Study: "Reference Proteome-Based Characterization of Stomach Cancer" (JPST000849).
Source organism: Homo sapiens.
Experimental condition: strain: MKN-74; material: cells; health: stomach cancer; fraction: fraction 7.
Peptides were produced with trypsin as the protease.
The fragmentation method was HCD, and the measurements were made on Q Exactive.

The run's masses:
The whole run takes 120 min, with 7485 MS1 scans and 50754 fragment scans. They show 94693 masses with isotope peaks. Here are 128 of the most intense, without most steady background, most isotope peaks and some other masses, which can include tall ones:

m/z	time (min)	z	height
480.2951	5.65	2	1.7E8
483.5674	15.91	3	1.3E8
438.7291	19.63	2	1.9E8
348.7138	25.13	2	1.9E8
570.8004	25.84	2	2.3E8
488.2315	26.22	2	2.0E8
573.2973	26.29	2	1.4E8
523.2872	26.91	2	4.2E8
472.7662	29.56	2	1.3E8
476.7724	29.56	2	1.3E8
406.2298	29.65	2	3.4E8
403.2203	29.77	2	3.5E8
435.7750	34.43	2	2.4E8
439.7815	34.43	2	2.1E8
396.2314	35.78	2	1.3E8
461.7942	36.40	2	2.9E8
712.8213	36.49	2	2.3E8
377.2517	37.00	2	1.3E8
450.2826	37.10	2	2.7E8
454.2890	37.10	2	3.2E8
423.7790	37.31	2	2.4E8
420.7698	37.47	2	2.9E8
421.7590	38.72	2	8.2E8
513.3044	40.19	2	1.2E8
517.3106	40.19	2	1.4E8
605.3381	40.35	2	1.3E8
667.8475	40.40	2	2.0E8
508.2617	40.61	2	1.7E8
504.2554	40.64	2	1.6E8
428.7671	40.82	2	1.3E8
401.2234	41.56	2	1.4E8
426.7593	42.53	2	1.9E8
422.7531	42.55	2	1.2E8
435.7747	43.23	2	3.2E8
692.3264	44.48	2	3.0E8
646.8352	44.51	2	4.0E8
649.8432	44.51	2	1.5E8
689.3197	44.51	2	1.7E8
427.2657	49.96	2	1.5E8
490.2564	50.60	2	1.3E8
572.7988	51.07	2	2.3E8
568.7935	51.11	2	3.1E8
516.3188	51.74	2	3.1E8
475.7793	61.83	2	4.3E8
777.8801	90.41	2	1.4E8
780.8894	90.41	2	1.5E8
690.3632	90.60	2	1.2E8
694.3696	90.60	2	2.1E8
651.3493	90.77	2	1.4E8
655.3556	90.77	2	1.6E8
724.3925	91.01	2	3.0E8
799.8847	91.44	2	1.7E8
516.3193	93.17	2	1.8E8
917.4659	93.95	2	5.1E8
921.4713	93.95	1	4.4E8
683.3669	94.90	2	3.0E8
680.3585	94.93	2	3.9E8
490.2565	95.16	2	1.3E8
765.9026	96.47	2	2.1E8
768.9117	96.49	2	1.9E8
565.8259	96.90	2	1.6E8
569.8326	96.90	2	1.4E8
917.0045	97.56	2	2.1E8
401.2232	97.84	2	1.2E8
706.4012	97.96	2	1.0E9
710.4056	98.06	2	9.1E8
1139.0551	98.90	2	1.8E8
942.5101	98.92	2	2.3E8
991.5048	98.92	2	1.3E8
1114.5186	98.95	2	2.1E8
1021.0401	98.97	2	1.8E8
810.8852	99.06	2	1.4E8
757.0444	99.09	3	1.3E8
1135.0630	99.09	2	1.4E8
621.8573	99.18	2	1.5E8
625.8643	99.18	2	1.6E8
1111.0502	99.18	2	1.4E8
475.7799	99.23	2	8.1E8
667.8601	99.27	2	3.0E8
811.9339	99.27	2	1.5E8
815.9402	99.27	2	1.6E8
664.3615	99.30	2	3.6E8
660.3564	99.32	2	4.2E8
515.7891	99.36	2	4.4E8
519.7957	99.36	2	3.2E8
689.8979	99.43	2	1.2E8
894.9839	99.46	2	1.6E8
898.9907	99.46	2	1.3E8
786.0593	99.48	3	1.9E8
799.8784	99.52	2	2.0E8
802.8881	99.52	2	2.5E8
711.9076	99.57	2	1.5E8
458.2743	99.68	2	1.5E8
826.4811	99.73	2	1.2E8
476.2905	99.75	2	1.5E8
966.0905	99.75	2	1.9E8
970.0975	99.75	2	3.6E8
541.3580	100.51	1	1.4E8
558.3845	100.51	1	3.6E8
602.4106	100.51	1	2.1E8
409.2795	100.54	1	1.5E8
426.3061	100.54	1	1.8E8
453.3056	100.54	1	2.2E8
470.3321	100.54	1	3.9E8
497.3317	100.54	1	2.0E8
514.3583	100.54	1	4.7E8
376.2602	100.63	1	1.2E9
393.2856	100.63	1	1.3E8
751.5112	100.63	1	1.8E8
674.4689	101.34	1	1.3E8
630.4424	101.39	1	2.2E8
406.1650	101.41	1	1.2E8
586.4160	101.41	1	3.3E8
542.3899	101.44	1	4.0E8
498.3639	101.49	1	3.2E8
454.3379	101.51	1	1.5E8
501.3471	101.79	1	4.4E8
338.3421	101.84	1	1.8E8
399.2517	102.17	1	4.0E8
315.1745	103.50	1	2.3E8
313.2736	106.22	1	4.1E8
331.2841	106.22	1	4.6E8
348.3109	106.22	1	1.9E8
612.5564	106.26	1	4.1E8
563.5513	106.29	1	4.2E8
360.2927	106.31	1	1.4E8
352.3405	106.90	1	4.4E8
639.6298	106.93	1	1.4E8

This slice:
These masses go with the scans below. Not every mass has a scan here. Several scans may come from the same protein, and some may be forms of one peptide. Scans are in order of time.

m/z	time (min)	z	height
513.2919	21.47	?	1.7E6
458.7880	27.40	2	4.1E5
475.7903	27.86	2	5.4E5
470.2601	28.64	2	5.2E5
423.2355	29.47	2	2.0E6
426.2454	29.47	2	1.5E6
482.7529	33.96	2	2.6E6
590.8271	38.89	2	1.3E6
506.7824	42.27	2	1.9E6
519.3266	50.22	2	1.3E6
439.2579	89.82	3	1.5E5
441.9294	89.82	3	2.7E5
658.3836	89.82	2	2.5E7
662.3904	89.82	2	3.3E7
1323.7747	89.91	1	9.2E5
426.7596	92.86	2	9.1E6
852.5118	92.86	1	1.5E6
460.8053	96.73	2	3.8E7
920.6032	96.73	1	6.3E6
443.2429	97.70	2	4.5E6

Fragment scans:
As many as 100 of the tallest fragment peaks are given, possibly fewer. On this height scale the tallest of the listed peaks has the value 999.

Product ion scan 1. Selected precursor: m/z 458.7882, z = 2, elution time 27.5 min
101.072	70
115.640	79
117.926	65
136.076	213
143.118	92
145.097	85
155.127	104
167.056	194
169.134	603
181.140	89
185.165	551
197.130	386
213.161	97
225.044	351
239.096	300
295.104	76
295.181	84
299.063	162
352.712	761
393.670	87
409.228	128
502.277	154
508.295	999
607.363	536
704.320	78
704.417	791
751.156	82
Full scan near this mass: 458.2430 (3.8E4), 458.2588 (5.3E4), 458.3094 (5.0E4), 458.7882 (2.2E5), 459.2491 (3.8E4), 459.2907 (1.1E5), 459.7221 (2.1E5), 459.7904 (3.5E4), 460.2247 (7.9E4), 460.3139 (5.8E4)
Proposed sequence: LVPVVNNR[+6.0201]
Certainty: firm
Source protein: Dystroglycan 1 (DAG1, Q14118)
Interpreted peaks:
181.140 → y1
295.181 → y2
409.228 → y3
508.295 → y4
607.363 → y5
704.417 → y6
352.712 → y6++
213.161 → b2
185.165 → a2
169.134 → VP-CO internal
197.130 → VP internal

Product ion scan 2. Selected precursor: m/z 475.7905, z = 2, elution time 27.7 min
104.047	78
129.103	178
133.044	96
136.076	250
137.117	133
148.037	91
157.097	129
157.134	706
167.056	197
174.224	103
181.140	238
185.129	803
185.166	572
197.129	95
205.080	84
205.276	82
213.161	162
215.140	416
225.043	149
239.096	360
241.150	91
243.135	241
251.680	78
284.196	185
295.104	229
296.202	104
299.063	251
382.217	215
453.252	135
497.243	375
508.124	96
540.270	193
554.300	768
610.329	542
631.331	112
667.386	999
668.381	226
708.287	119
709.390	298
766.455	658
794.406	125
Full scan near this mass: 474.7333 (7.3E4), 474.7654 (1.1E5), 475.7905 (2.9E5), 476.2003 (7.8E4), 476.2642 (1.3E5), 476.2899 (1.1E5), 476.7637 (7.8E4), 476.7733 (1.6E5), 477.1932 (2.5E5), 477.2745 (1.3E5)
Proposed sequence: ALVITNSAR[+6.0201]
Certainty: firm
Source protein: Multidrug resistance-associated protein 1 (ABCC1, P33527)
Interpreted peaks:
181.140 → y1
453.252 → y4
554.300 → y5
667.386 → y6
766.455 → y7
185.129 → b2
284.196 → b3
157.134 → a2
185.166 → LV-CO internal
197.129 → IT-H2O internal
213.161 → LV internal
215.140 → IT internal

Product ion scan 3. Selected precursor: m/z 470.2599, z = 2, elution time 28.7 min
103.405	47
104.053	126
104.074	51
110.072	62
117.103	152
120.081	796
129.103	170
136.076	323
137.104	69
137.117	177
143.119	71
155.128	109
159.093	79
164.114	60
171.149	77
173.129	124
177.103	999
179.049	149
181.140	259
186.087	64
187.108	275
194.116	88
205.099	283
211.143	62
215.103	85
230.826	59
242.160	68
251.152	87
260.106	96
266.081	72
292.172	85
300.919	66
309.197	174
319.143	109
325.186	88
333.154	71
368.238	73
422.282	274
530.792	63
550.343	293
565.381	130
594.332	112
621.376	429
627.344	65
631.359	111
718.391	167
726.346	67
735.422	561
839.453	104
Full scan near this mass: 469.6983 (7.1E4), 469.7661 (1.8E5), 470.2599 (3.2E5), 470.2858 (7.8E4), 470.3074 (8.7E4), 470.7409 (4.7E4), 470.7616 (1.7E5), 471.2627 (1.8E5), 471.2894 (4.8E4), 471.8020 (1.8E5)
Proposed sequence: GFNAQLQR[+6.0201]
Certainty: firm
Source protein: Laminin subunit beta-3 (LAMB3, Q13751)
Interpreted peaks:
181.140 → y1
309.197 → y2
422.282 → y3
550.343 → y4
621.376 → y5
735.422 → y6
205.099 → b2
319.143 → b3
164.114 → y1-NH3
292.172 → y2-NH3
718.391 → y6-NH3
177.103 → a2
186.087 → NA internal
120.081 → immonium F

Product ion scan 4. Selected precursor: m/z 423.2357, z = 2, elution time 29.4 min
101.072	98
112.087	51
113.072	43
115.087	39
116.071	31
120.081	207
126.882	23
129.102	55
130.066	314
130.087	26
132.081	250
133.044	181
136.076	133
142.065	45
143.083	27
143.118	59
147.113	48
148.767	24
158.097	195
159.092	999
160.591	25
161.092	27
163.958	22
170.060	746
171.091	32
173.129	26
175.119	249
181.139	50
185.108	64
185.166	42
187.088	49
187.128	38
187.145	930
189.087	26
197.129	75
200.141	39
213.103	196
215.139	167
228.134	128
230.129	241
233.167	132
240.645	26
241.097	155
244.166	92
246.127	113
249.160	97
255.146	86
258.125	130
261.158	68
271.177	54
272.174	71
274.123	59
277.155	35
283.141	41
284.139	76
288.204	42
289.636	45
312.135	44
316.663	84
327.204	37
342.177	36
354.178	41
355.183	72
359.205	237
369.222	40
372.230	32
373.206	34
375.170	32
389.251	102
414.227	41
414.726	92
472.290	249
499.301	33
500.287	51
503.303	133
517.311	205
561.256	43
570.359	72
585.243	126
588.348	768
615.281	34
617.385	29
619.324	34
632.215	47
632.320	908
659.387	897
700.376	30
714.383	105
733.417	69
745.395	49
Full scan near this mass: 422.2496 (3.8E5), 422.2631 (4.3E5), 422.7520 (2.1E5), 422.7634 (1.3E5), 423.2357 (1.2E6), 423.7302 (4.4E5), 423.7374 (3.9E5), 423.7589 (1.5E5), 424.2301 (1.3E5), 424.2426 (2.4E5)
Proposed sequence: WAAQTIR
Certainty: firm
Source protein: Unconventional myosin-Ic (MYO1C, O00159)
Interpreted peaks:
175.119 → y1
288.204 → y2
389.251 → y3
517.311 → y4
588.348 → y5
659.387 → y6
258.125 → b2
271.177 → y2-NH3
499.301 → y4-H2O
500.287 → y4-NH3
230.129 → a2
414.227 → precursor-H2O++
414.726 → precursor-NH3++
101.072 → immonium Q
112.087 → immonium R-NH3
159.092 → immonium W

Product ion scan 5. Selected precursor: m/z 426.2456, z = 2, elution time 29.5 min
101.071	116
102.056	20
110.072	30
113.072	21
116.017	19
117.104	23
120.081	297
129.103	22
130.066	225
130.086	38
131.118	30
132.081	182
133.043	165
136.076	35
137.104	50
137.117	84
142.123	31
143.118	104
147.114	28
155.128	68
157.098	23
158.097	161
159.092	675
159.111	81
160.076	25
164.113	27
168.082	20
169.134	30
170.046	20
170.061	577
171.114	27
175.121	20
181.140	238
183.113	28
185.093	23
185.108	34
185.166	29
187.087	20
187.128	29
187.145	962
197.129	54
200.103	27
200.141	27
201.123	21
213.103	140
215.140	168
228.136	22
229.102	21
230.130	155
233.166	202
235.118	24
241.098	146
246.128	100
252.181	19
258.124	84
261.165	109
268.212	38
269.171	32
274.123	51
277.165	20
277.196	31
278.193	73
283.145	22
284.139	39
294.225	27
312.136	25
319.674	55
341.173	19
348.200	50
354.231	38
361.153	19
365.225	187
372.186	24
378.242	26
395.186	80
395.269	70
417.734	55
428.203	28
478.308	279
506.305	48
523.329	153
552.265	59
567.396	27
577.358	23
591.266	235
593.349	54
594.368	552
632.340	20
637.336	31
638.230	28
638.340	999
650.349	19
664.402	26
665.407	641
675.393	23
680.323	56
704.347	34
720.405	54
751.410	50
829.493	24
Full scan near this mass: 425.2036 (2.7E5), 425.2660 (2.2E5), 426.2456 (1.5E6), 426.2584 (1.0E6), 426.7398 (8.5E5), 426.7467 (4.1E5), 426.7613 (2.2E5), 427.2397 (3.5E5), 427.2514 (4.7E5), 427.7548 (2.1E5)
Against scan 4, this peptide measures about 6.02 Da heavier. Recurring here: scan 4's b2. Shifted by that mass: that scan's y1 to 181.140, y2 to 294.225, y3 to 395.269, y4 to 523.329, y5 to 594.368.
Proposed sequence: WAAQTIR[+6.0201]
Certainty: firm
Source protein: Unconventional myosin-Ic (MYO1C, O00159)
Interpreted peaks:
181.140 → y1
294.225 → y2
395.269 → y3
523.329 → y4
594.368 → y5
665.407 → y6
258.124 → b2
164.113 → y1-NH3
277.196 → y2-NH3
378.242 → y3-NH3
506.305 → y4-NH3
230.130 → a2
417.734 → precursor-NH3++
372.186 → AAQT internal
101.071 → immonium Q
159.092 → immonium W

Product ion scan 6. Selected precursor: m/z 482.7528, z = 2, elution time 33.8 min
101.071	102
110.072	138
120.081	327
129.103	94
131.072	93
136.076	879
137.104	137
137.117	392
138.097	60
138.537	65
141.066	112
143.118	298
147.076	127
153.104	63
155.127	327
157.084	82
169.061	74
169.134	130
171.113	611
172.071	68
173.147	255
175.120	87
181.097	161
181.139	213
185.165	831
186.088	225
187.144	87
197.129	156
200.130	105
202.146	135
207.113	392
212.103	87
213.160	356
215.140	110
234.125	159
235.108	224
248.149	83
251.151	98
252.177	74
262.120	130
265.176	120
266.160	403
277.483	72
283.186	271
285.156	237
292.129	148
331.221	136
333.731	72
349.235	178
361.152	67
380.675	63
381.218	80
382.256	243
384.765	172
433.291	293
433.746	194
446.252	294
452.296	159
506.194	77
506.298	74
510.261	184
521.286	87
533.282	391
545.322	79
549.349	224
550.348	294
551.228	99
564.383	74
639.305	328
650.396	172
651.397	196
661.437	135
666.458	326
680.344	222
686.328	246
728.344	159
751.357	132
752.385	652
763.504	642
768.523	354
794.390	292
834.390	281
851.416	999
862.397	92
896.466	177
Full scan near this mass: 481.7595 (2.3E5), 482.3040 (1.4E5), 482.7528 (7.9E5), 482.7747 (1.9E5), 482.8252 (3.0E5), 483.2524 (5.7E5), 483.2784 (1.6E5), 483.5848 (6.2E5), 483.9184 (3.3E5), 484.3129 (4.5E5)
Proposed sequence: LGNFSYQK[+8.0142]
Certainty: firm
Source protein: Pseudouridylate synthase 7 homolog (PUS7, Q96PZ0)
Interpreted peaks:
155.127 → y1
283.186 → y2
446.252 → y3
533.282 → y4
680.344 → y5
794.390 → y6
851.416 → y7
171.113 → b2
285.156 → b3
137.117 → y1-H2O
265.176 → y2-H2O
266.160 → y2-NH3
834.390 → y7-NH3
153.104 → b2-H2O
143.118 → a2
101.071 → immonium Q
120.081 → immonium F
136.076 → immonium Y

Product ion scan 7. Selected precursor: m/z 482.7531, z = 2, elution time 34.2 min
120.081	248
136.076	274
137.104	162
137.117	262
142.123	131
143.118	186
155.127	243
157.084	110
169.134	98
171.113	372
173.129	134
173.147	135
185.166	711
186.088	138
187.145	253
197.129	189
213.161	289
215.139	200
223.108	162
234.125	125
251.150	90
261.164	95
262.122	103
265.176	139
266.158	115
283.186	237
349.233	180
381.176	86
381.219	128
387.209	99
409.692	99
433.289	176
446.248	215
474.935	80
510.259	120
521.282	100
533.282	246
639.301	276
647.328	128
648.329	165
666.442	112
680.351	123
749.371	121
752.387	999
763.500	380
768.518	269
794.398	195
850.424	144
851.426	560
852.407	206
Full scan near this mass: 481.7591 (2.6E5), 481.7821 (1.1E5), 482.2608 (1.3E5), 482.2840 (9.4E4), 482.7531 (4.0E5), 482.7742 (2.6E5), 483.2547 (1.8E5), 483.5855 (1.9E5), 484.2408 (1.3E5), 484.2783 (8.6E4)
The same precursor as scan 6 and at about the same time. Shared peaks include scan 6's b2, y1, y2, y3, y4, y5 and y6.
Proposed sequence: LGNFSYQK[+8.0142]
Certainty: firm
Source protein: Pseudouridylate synthase 7 homolog (PUS7, Q96PZ0)
Interpreted peaks:
155.127 → y1
283.186 → y2
446.248 → y3
533.282 → y4
680.351 → y5
794.398 → y6
171.113 → b2
137.117 → y1-H2O
265.176 → y2-H2O
266.158 → y2-NH3
143.118 → a2
120.081 → immonium F
136.076 → immonium Y

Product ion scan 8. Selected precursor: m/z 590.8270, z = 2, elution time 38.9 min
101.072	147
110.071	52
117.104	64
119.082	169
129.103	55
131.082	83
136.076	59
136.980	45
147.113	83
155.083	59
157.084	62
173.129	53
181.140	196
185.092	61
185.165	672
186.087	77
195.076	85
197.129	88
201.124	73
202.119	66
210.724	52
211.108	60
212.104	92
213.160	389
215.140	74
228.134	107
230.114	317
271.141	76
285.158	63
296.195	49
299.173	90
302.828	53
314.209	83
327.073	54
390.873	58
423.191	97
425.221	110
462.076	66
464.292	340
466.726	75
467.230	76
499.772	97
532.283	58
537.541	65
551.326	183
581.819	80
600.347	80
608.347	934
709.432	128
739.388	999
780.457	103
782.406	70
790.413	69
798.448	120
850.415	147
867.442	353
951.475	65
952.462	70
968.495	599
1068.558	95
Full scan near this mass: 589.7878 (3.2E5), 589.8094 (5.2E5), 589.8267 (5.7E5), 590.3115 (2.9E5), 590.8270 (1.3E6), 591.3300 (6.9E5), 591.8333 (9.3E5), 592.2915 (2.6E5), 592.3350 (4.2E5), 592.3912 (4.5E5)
Proposed sequence: VLTQMGSPSVR[+6.0201]
Certainty: firm
Source protein: Mothers against decapentaplegic homolog 2 (SMAD2, Q15796)
Interpreted peaks:
181.140 → y1
464.292 → y4
551.326 → y5
608.347 → y6
739.388 → y7
867.442 → y8
968.495 → y9
213.160 → b2
314.209 → b3
850.415 → y8-NH3
425.221 → y8-H2O++
951.475 → y9-NH3
532.283 → y10-H2O++
296.195 → b3-H2O
185.165 → a2
581.819 → precursor-H2O++
185.092 → SP internal
197.129 → LT-H2O internal
202.119 → TQ-CO internal
212.104 → TQ-H2O internal
215.140 → LT internal
230.114 → TQ internal
101.072 → immonium Q

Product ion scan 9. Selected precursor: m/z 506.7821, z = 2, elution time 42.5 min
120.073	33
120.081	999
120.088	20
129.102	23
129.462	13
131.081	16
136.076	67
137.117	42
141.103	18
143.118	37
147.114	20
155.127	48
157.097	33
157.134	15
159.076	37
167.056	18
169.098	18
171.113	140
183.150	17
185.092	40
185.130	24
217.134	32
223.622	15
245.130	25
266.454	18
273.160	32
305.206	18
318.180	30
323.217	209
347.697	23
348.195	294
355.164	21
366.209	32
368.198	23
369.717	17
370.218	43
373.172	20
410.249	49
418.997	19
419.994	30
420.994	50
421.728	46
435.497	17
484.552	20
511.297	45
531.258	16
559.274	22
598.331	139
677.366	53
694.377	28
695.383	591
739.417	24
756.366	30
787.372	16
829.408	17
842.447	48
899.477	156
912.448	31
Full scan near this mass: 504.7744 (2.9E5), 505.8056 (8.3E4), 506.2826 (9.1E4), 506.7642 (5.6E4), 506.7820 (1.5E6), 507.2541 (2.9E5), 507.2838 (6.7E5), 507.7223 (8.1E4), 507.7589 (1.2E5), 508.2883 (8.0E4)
Proposed sequence: IGFPSTSPAK[+8.0142]
Certainty: firm
Source protein: CAP-Gly domain-containing linker protein 2 (CLIP2, Q9UDT6)
Interpreted peaks:
155.127 → y1
323.217 → y3
410.249 → y4
511.297 → y5
598.331 → y6
695.383 → y7
348.195 → y7++
842.447 → y8
421.728 → y8++
899.477 → y9
171.113 → b2
318.180 → b3
137.117 → y1-H2O
305.206 → y3-H2O
677.366 → y7-H2O
143.118 → a2
141.103 → PA-CO internal
157.097 → PS-CO internal
169.098 → PA internal
185.092 → PS internal
217.134 → FP-CO internal
245.130 → FP internal
373.172 → PSTS internal
120.081 → immonium F

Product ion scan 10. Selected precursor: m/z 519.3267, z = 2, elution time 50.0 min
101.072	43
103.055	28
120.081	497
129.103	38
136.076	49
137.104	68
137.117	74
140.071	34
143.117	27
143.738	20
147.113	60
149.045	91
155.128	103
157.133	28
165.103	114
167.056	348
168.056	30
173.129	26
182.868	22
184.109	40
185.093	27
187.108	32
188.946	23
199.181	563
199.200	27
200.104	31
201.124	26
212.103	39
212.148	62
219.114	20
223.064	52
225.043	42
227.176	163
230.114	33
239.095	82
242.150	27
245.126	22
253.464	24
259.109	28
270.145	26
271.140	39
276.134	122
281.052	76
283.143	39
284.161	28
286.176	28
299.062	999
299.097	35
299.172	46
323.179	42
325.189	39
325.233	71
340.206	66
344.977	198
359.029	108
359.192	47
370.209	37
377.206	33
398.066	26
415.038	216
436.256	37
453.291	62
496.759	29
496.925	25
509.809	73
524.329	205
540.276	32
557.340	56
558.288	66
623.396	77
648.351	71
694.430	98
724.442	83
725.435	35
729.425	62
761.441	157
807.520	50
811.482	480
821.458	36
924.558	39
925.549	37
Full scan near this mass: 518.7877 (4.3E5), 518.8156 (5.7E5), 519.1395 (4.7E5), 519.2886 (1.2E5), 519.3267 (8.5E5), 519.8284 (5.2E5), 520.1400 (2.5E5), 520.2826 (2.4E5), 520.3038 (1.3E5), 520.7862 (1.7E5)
Proposed sequence: LLSTVAQAVK[+8.0142]
Certainty: firm
Source protein: Protein disulfide-isomerase A5 (PDIA5, Q14554)
Interpreted peaks:
155.128 → y1
325.233 → y3
453.291 → y4
524.329 → y5
623.396 → y6
724.442 → y7
811.482 → y8
924.558 → y9
227.176 → b2
137.117 → y1-H2O
199.181 → a2
271.140 → AQA internal
299.172 → VAQ internal
359.192 → STVA internal
370.209 → VAQA internal
101.072 → immonium Q

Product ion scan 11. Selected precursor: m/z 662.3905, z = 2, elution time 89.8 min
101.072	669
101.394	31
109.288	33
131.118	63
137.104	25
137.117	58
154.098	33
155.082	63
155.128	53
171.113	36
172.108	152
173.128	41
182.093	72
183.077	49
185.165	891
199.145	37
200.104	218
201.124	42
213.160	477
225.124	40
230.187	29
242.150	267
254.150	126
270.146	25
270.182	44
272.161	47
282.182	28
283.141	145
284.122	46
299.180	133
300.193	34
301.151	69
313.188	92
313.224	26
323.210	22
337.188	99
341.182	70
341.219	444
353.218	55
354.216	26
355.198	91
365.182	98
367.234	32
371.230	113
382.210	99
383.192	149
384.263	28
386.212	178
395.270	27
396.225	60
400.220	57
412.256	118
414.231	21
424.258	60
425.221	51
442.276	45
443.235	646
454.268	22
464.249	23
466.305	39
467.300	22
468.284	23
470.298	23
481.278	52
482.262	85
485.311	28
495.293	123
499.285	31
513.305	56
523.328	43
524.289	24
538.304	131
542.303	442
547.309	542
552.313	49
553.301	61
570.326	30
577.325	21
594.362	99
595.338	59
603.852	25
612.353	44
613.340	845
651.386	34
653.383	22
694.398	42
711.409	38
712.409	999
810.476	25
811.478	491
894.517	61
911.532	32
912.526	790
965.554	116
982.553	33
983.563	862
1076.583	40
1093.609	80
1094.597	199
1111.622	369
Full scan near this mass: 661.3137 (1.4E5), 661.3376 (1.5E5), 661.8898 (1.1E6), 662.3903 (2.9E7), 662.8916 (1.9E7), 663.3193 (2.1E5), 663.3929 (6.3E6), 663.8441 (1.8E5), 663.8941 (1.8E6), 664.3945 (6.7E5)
Proposed sequence: VLQATVVAVGSGSK[+8.0142]
Certainty: firm
Source protein: 10 kDa heat shock protein, mitochondrial (HSPE1, P61604)
Interpreted peaks:
155.128 → y1
299.180 → y3
386.212 → y4
443.235 → y5
542.303 → y6
613.340 → y7
712.409 → y8
811.478 → y9
912.526 → y10
983.563 → y11
1111.622 → y12
213.160 → b2
341.219 → b3
412.256 → b4
513.305 → b5
137.117 → y1-H2O
425.221 → y5-H2O
524.289 → y6-H2O
694.398 → y8-H2O
894.517 → y10-H2O
965.554 → y11-H2O
1093.609 → y12-H2O
1094.597 → y12-NH3
547.309 → y12-H2O++
603.852 → y13-H2O++
323.210 → b3-H2O
495.293 → b5-H2O
594.362 → b6-H2O
185.165 → a2
313.224 → a3
384.263 → a4
485.311 → a5
653.383 → precursor-H2O++
171.113 → VA internal
172.108 → QA-CO internal
173.128 → TV-CO internal
199.145 → VV internal
200.104 → QA internal
201.124 → TV internal
242.150 → LQ internal
254.150 → ATV-H2O internal
270.182 → VVA internal
272.161 → ATV internal
282.182 → TVV-H2O internal
283.141 → QAT-H2O internal
300.193 → TVV internal
301.151 → QAT internal
313.188 → LQA internal
371.230 → ATVV internal
400.220 → QATV internal
101.072 → immonium Q

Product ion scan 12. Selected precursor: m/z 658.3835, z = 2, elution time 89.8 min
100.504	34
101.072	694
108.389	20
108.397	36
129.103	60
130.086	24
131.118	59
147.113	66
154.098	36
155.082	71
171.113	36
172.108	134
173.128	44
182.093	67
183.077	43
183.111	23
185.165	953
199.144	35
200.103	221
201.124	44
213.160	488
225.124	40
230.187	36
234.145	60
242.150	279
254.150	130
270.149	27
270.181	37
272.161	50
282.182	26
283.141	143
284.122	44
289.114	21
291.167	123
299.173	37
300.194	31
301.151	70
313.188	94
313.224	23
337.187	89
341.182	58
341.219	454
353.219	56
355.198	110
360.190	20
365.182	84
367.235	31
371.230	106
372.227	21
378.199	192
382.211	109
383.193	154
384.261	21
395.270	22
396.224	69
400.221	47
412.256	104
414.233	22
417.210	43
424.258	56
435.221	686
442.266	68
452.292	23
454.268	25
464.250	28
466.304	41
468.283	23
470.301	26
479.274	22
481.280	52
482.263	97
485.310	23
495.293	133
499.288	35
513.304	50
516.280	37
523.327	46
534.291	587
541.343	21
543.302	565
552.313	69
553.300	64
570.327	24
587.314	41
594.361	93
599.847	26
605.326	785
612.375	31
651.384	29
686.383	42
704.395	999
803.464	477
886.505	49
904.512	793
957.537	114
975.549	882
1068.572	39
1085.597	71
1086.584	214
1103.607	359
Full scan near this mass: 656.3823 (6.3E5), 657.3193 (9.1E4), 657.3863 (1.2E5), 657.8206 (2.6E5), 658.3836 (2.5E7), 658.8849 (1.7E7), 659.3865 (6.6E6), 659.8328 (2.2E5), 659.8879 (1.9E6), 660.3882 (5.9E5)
Compared with scan 11, this peptide measures about 8.01 Da lighter. The peaks in common include that scan's b2, b3, b4 and b5. Moved by the same mass: that scan's y1 to 147.113, y3 to 291.167, y4 to 378.199, y5 to 435.221, y6 to 534.291.
Proposed sequence: VLQATVVAVGSGSK
Certainty: firm
Source protein: 10 kDa heat shock protein, mitochondrial (HSPE1, P61604)
Interpreted peaks:
147.113 → y1
234.145 → y2
291.167 → y3
378.199 → y4
435.221 → y5
534.291 → y6
605.326 → y7
704.395 → y8
803.464 → y9
904.512 → y10
975.549 → y11
1103.607 → y12
552.313 → y12++
213.160 → b2
341.219 → b3
412.256 → b4
513.304 → b5
612.375 → b6
129.103 → y1-H2O
130.086 → y1-NH3
360.190 → y4-H2O
417.210 → y5-H2O
516.280 → y6-H2O
587.314 → y7-H2O
686.383 → y8-H2O
886.505 → y10-H2O
957.537 → y11-H2O
479.274 → y11-H2O++
1085.597 → y12-H2O
1086.584 → y12-NH3
543.302 → y12-H2O++
599.847 → y13-H2O++
495.293 → b5-H2O
594.361 → b6-H2O
185.165 → a2
313.224 → a3
384.261 → a4
485.310 → a5
171.113 → VA internal
172.108 → QA-CO internal
173.128 → TV-CO internal
183.111 → TV-H2O internal
199.144 → VV internal
200.103 → QA internal
201.124 → TV internal
242.150 → LQ internal
254.150 → ATV-H2O internal
270.181 → VVA internal
272.161 → ATV internal
282.182 → TVV-H2O internal
283.141 → QAT-H2O internal
289.114 → GSGS internal
300.194 → TVV internal
301.151 → QAT internal
313.188 → LQA internal
371.230 → ATVV internal
400.221 → QATV internal
414.233 → LQAT internal
101.072 → immonium Q

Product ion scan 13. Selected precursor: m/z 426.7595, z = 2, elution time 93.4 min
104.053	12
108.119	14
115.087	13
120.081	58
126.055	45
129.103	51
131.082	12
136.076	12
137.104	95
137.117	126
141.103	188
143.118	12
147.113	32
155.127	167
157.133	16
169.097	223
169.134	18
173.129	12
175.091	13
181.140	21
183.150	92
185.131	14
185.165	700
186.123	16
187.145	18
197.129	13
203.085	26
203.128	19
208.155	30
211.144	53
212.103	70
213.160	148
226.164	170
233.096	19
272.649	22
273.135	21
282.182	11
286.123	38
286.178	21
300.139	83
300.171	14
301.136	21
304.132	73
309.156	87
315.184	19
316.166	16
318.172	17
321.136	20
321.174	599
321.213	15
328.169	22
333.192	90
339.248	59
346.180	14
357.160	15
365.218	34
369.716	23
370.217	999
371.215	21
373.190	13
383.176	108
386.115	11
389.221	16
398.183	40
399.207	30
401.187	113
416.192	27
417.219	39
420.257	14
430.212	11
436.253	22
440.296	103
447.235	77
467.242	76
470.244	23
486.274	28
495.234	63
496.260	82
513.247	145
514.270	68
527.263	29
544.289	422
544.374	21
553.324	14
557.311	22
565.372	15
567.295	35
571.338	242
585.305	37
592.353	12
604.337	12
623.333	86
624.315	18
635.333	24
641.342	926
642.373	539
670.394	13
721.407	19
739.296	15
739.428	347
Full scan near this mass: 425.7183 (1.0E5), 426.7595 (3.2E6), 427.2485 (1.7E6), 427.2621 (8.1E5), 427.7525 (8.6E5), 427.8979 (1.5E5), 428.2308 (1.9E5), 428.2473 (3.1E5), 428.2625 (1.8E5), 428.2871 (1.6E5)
Proposed sequence: IPAMTIAK[+8.0142]
Certainty: firm
Source protein: 60 kDa heat shock protein, mitochondrial (HSPD1, P10809)
Interpreted peaks:
155.127 → y1
226.164 → y2
339.248 → y3
440.296 → y4
571.338 → y5
642.373 → y6
739.428 → y7
370.217 → y7++
211.144 → b2
282.182 → b3
514.270 → b5
137.117 → y1-H2O
208.155 → y2-H2O
553.324 → y5-H2O
496.260 → b5-H2O
183.150 → a2
486.274 → a5
286.123 → AMT-H2O internal
286.178 → TIA internal
300.139 → PAM internal
304.132 → AMT internal
328.169 → MTI-H2O internal
346.180 → MTI internal
401.187 → PAMT internal
417.219 → AMTI internal
585.305 → PAMTIA internal
104.053 → immonium M

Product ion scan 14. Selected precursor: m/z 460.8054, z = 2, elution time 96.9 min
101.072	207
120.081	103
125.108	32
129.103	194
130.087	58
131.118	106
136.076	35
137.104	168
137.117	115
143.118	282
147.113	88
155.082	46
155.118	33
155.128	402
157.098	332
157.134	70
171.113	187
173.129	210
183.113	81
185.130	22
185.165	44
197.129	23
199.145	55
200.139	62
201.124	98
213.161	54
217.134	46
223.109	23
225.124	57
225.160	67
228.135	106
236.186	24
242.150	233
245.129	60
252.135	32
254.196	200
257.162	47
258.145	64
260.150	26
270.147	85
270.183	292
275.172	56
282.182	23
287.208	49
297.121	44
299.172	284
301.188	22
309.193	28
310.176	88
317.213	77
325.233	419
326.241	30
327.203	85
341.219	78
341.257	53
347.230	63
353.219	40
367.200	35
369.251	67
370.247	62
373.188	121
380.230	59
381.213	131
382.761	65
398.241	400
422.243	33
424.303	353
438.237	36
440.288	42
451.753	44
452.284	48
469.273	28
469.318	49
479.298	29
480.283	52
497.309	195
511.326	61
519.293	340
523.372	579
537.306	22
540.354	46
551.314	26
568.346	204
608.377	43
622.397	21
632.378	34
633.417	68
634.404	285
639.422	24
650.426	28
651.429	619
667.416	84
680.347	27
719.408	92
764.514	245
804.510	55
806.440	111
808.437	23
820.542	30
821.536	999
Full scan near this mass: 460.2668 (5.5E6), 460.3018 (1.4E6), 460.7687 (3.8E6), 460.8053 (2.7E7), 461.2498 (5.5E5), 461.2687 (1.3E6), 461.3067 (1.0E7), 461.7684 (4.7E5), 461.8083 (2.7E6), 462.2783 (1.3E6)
Proposed sequence: VGLQVVAVK[+8.0142]
Certainty: firm
Source protein: 60 kDa heat shock protein, mitochondrial (HSPD1, P10809)
Interpreted peaks:
155.128 → y1
254.196 → y2
325.233 → y3
424.303 → y4
523.372 → y5
651.429 → y6
764.514 → y7
382.761 → y7++
821.536 → y8
157.098 → b2
270.183 → b3
398.241 → b4
497.309 → b5
667.416 → b7
137.117 → y1-H2O
236.186 → y2-H2O
634.404 → y6-NH3
804.510 → y8-NH3
380.230 → b4-H2O
381.213 → b4-NH3
479.298 → b5-H2O
480.283 → b5-NH3
129.103 → a2
370.247 → a4
469.318 → a5
639.422 → a7
143.118 → GL-CO internal
171.113 → GL internal
199.145 → VV internal
200.139 → QV-CO internal
228.135 → QV internal
242.150 → LQ internal
299.172 → GLQ internal
327.203 → QVV internal
341.219 → LQV internal
369.251 → VVAV internal
440.288 → LQVV internal
101.072 → immonium Q

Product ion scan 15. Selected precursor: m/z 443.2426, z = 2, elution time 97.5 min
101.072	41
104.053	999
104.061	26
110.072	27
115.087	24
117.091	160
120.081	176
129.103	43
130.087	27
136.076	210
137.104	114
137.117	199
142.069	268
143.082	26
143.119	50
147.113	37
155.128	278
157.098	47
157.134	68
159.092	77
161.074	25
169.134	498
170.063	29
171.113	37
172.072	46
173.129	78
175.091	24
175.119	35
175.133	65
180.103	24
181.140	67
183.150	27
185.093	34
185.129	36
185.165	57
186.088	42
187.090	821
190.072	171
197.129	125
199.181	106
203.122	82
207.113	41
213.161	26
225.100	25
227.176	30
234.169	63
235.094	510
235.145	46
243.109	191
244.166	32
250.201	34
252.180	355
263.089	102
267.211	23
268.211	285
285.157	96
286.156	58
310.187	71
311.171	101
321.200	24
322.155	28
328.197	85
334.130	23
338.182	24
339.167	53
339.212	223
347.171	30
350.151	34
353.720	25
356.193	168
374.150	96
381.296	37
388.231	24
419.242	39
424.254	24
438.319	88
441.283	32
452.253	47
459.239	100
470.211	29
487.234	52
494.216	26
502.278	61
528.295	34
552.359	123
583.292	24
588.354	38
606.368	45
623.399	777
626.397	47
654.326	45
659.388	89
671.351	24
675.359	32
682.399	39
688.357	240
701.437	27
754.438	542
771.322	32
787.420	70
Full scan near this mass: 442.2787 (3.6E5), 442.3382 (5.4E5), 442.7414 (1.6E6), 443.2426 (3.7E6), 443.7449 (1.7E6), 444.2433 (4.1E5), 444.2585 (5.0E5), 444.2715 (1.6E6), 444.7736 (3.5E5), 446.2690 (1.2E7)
Proposed sequence: MMANGILK[+8.0142]
Certainty: firm
Source protein: Adenosylhomocysteinase (AHCY, P23526)
Interpreted peaks:
155.128 → y1
268.211 → y2
381.296 → y3
438.319 → y4
552.359 → y5
623.399 → y6
754.438 → y7
263.089 → b2
334.130 → b3
137.117 → y1-H2O
250.201 → y2-H2O
606.368 → y6-NH3
235.094 → a2
243.109 → ANG internal
285.157 → NGI internal
356.193 → ANGI internal
374.150 → MANG internal
104.053 → immonium M

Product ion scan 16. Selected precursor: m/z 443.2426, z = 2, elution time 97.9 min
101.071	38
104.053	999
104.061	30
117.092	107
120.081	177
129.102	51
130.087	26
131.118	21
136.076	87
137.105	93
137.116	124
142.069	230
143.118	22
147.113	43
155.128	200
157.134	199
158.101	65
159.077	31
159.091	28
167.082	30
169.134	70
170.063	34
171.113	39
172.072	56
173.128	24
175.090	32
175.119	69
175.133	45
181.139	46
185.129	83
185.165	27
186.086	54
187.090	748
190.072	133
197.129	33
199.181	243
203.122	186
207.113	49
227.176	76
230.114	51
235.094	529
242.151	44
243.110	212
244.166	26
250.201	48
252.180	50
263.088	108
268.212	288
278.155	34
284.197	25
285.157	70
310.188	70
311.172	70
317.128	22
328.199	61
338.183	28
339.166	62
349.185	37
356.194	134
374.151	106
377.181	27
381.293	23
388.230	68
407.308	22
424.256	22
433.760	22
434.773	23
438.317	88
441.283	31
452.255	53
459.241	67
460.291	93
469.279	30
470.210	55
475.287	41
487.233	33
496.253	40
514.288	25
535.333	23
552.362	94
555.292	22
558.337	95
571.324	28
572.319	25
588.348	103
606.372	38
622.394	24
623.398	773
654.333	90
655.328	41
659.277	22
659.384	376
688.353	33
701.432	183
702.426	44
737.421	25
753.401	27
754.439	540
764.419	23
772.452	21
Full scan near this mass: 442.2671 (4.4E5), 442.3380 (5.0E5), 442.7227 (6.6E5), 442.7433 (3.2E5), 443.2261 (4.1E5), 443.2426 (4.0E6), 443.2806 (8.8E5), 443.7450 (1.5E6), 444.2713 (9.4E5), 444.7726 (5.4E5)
The same precursor as scan 15 and at about the same time. Recurring here: scan 15's b2, y1, y2, y3, y4, y5, y6 and y7.
Proposed sequence: MMANGILK[+8.0142]
Certainty: firm
Source protein: Adenosylhomocysteinase (AHCY, P23526)
Interpreted peaks:
155.128 → y1
268.212 → y2
381.293 → y3
438.317 → y4
552.362 → y5
623.398 → y6
754.439 → y7
263.088 → b2
137.116 → y1-H2O
250.201 → y2-H2O
535.333 → y5-NH3
606.372 → y6-NH3
235.094 → a2
243.110 → ANG internal
284.197 → GIL internal
285.157 → NGI internal
317.128 → MAN internal
356.194 → ANGI internal
374.151 → MANG internal
104.053 → immonium M

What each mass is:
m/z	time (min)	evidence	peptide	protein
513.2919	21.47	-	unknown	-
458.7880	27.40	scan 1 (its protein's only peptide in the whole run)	LVPVVNNR[+6.0201]	DAG1 (rests on one peptide)
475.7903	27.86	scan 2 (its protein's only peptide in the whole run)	ALVITNSAR[+6.0201]	ABCC1 (rests on one peptide)
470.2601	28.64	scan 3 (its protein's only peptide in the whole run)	GFNAQLQR[+6.0201]	LAMB3 (rests on one peptide)
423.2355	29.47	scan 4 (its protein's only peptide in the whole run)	WAAQTIR	MYO1C (rests on one peptide)
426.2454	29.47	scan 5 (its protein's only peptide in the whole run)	WAAQTIR[+6.0201]	MYO1C (rests on one peptide)
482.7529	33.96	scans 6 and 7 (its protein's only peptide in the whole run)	LGNFSYQK[+8.0142]	PUS7 (rests on one peptide)
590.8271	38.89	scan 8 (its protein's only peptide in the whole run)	VLTQMGSPSVR[+6.0201]	SMAD2 (rests on one peptide)
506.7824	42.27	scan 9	IGFPSTSPAK[+8.0142]	CLIP2
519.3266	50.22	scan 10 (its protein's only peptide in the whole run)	LLSTVAQAVK[+8.0142]	PDIA5 (rests on one peptide)
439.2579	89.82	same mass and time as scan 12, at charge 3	VLQATVVAVGSGSK	HSPE1
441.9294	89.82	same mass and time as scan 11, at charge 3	VLQATVVAVGSGSK[+8.0142]	HSPE1
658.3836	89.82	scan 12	VLQATVVAVGSGSK	HSPE1
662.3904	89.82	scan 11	VLQATVVAVGSGSK[+8.0142]	HSPE1
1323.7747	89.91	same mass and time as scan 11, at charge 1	VLQATVVAVGSGSK[+8.0142]	HSPE1
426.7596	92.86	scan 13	IPAMTIAK[+8.0142]	HSPD1
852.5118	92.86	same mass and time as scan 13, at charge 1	IPAMTIAK[+8.0142]	HSPD1
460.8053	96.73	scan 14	VGLQVVAVK[+8.0142]	HSPD1
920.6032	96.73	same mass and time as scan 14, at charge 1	VGLQVVAVK[+8.0142]	HSPD1
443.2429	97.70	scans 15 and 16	MMANGILK[+8.0142]	AHCY

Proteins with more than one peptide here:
- Scans 13 and 14: 2 peptides of 60 kDa heat shock protein, mitochondrial (HSPD1, P10809). These scans cover residues 293-301 and 474-481 of its 573 residues.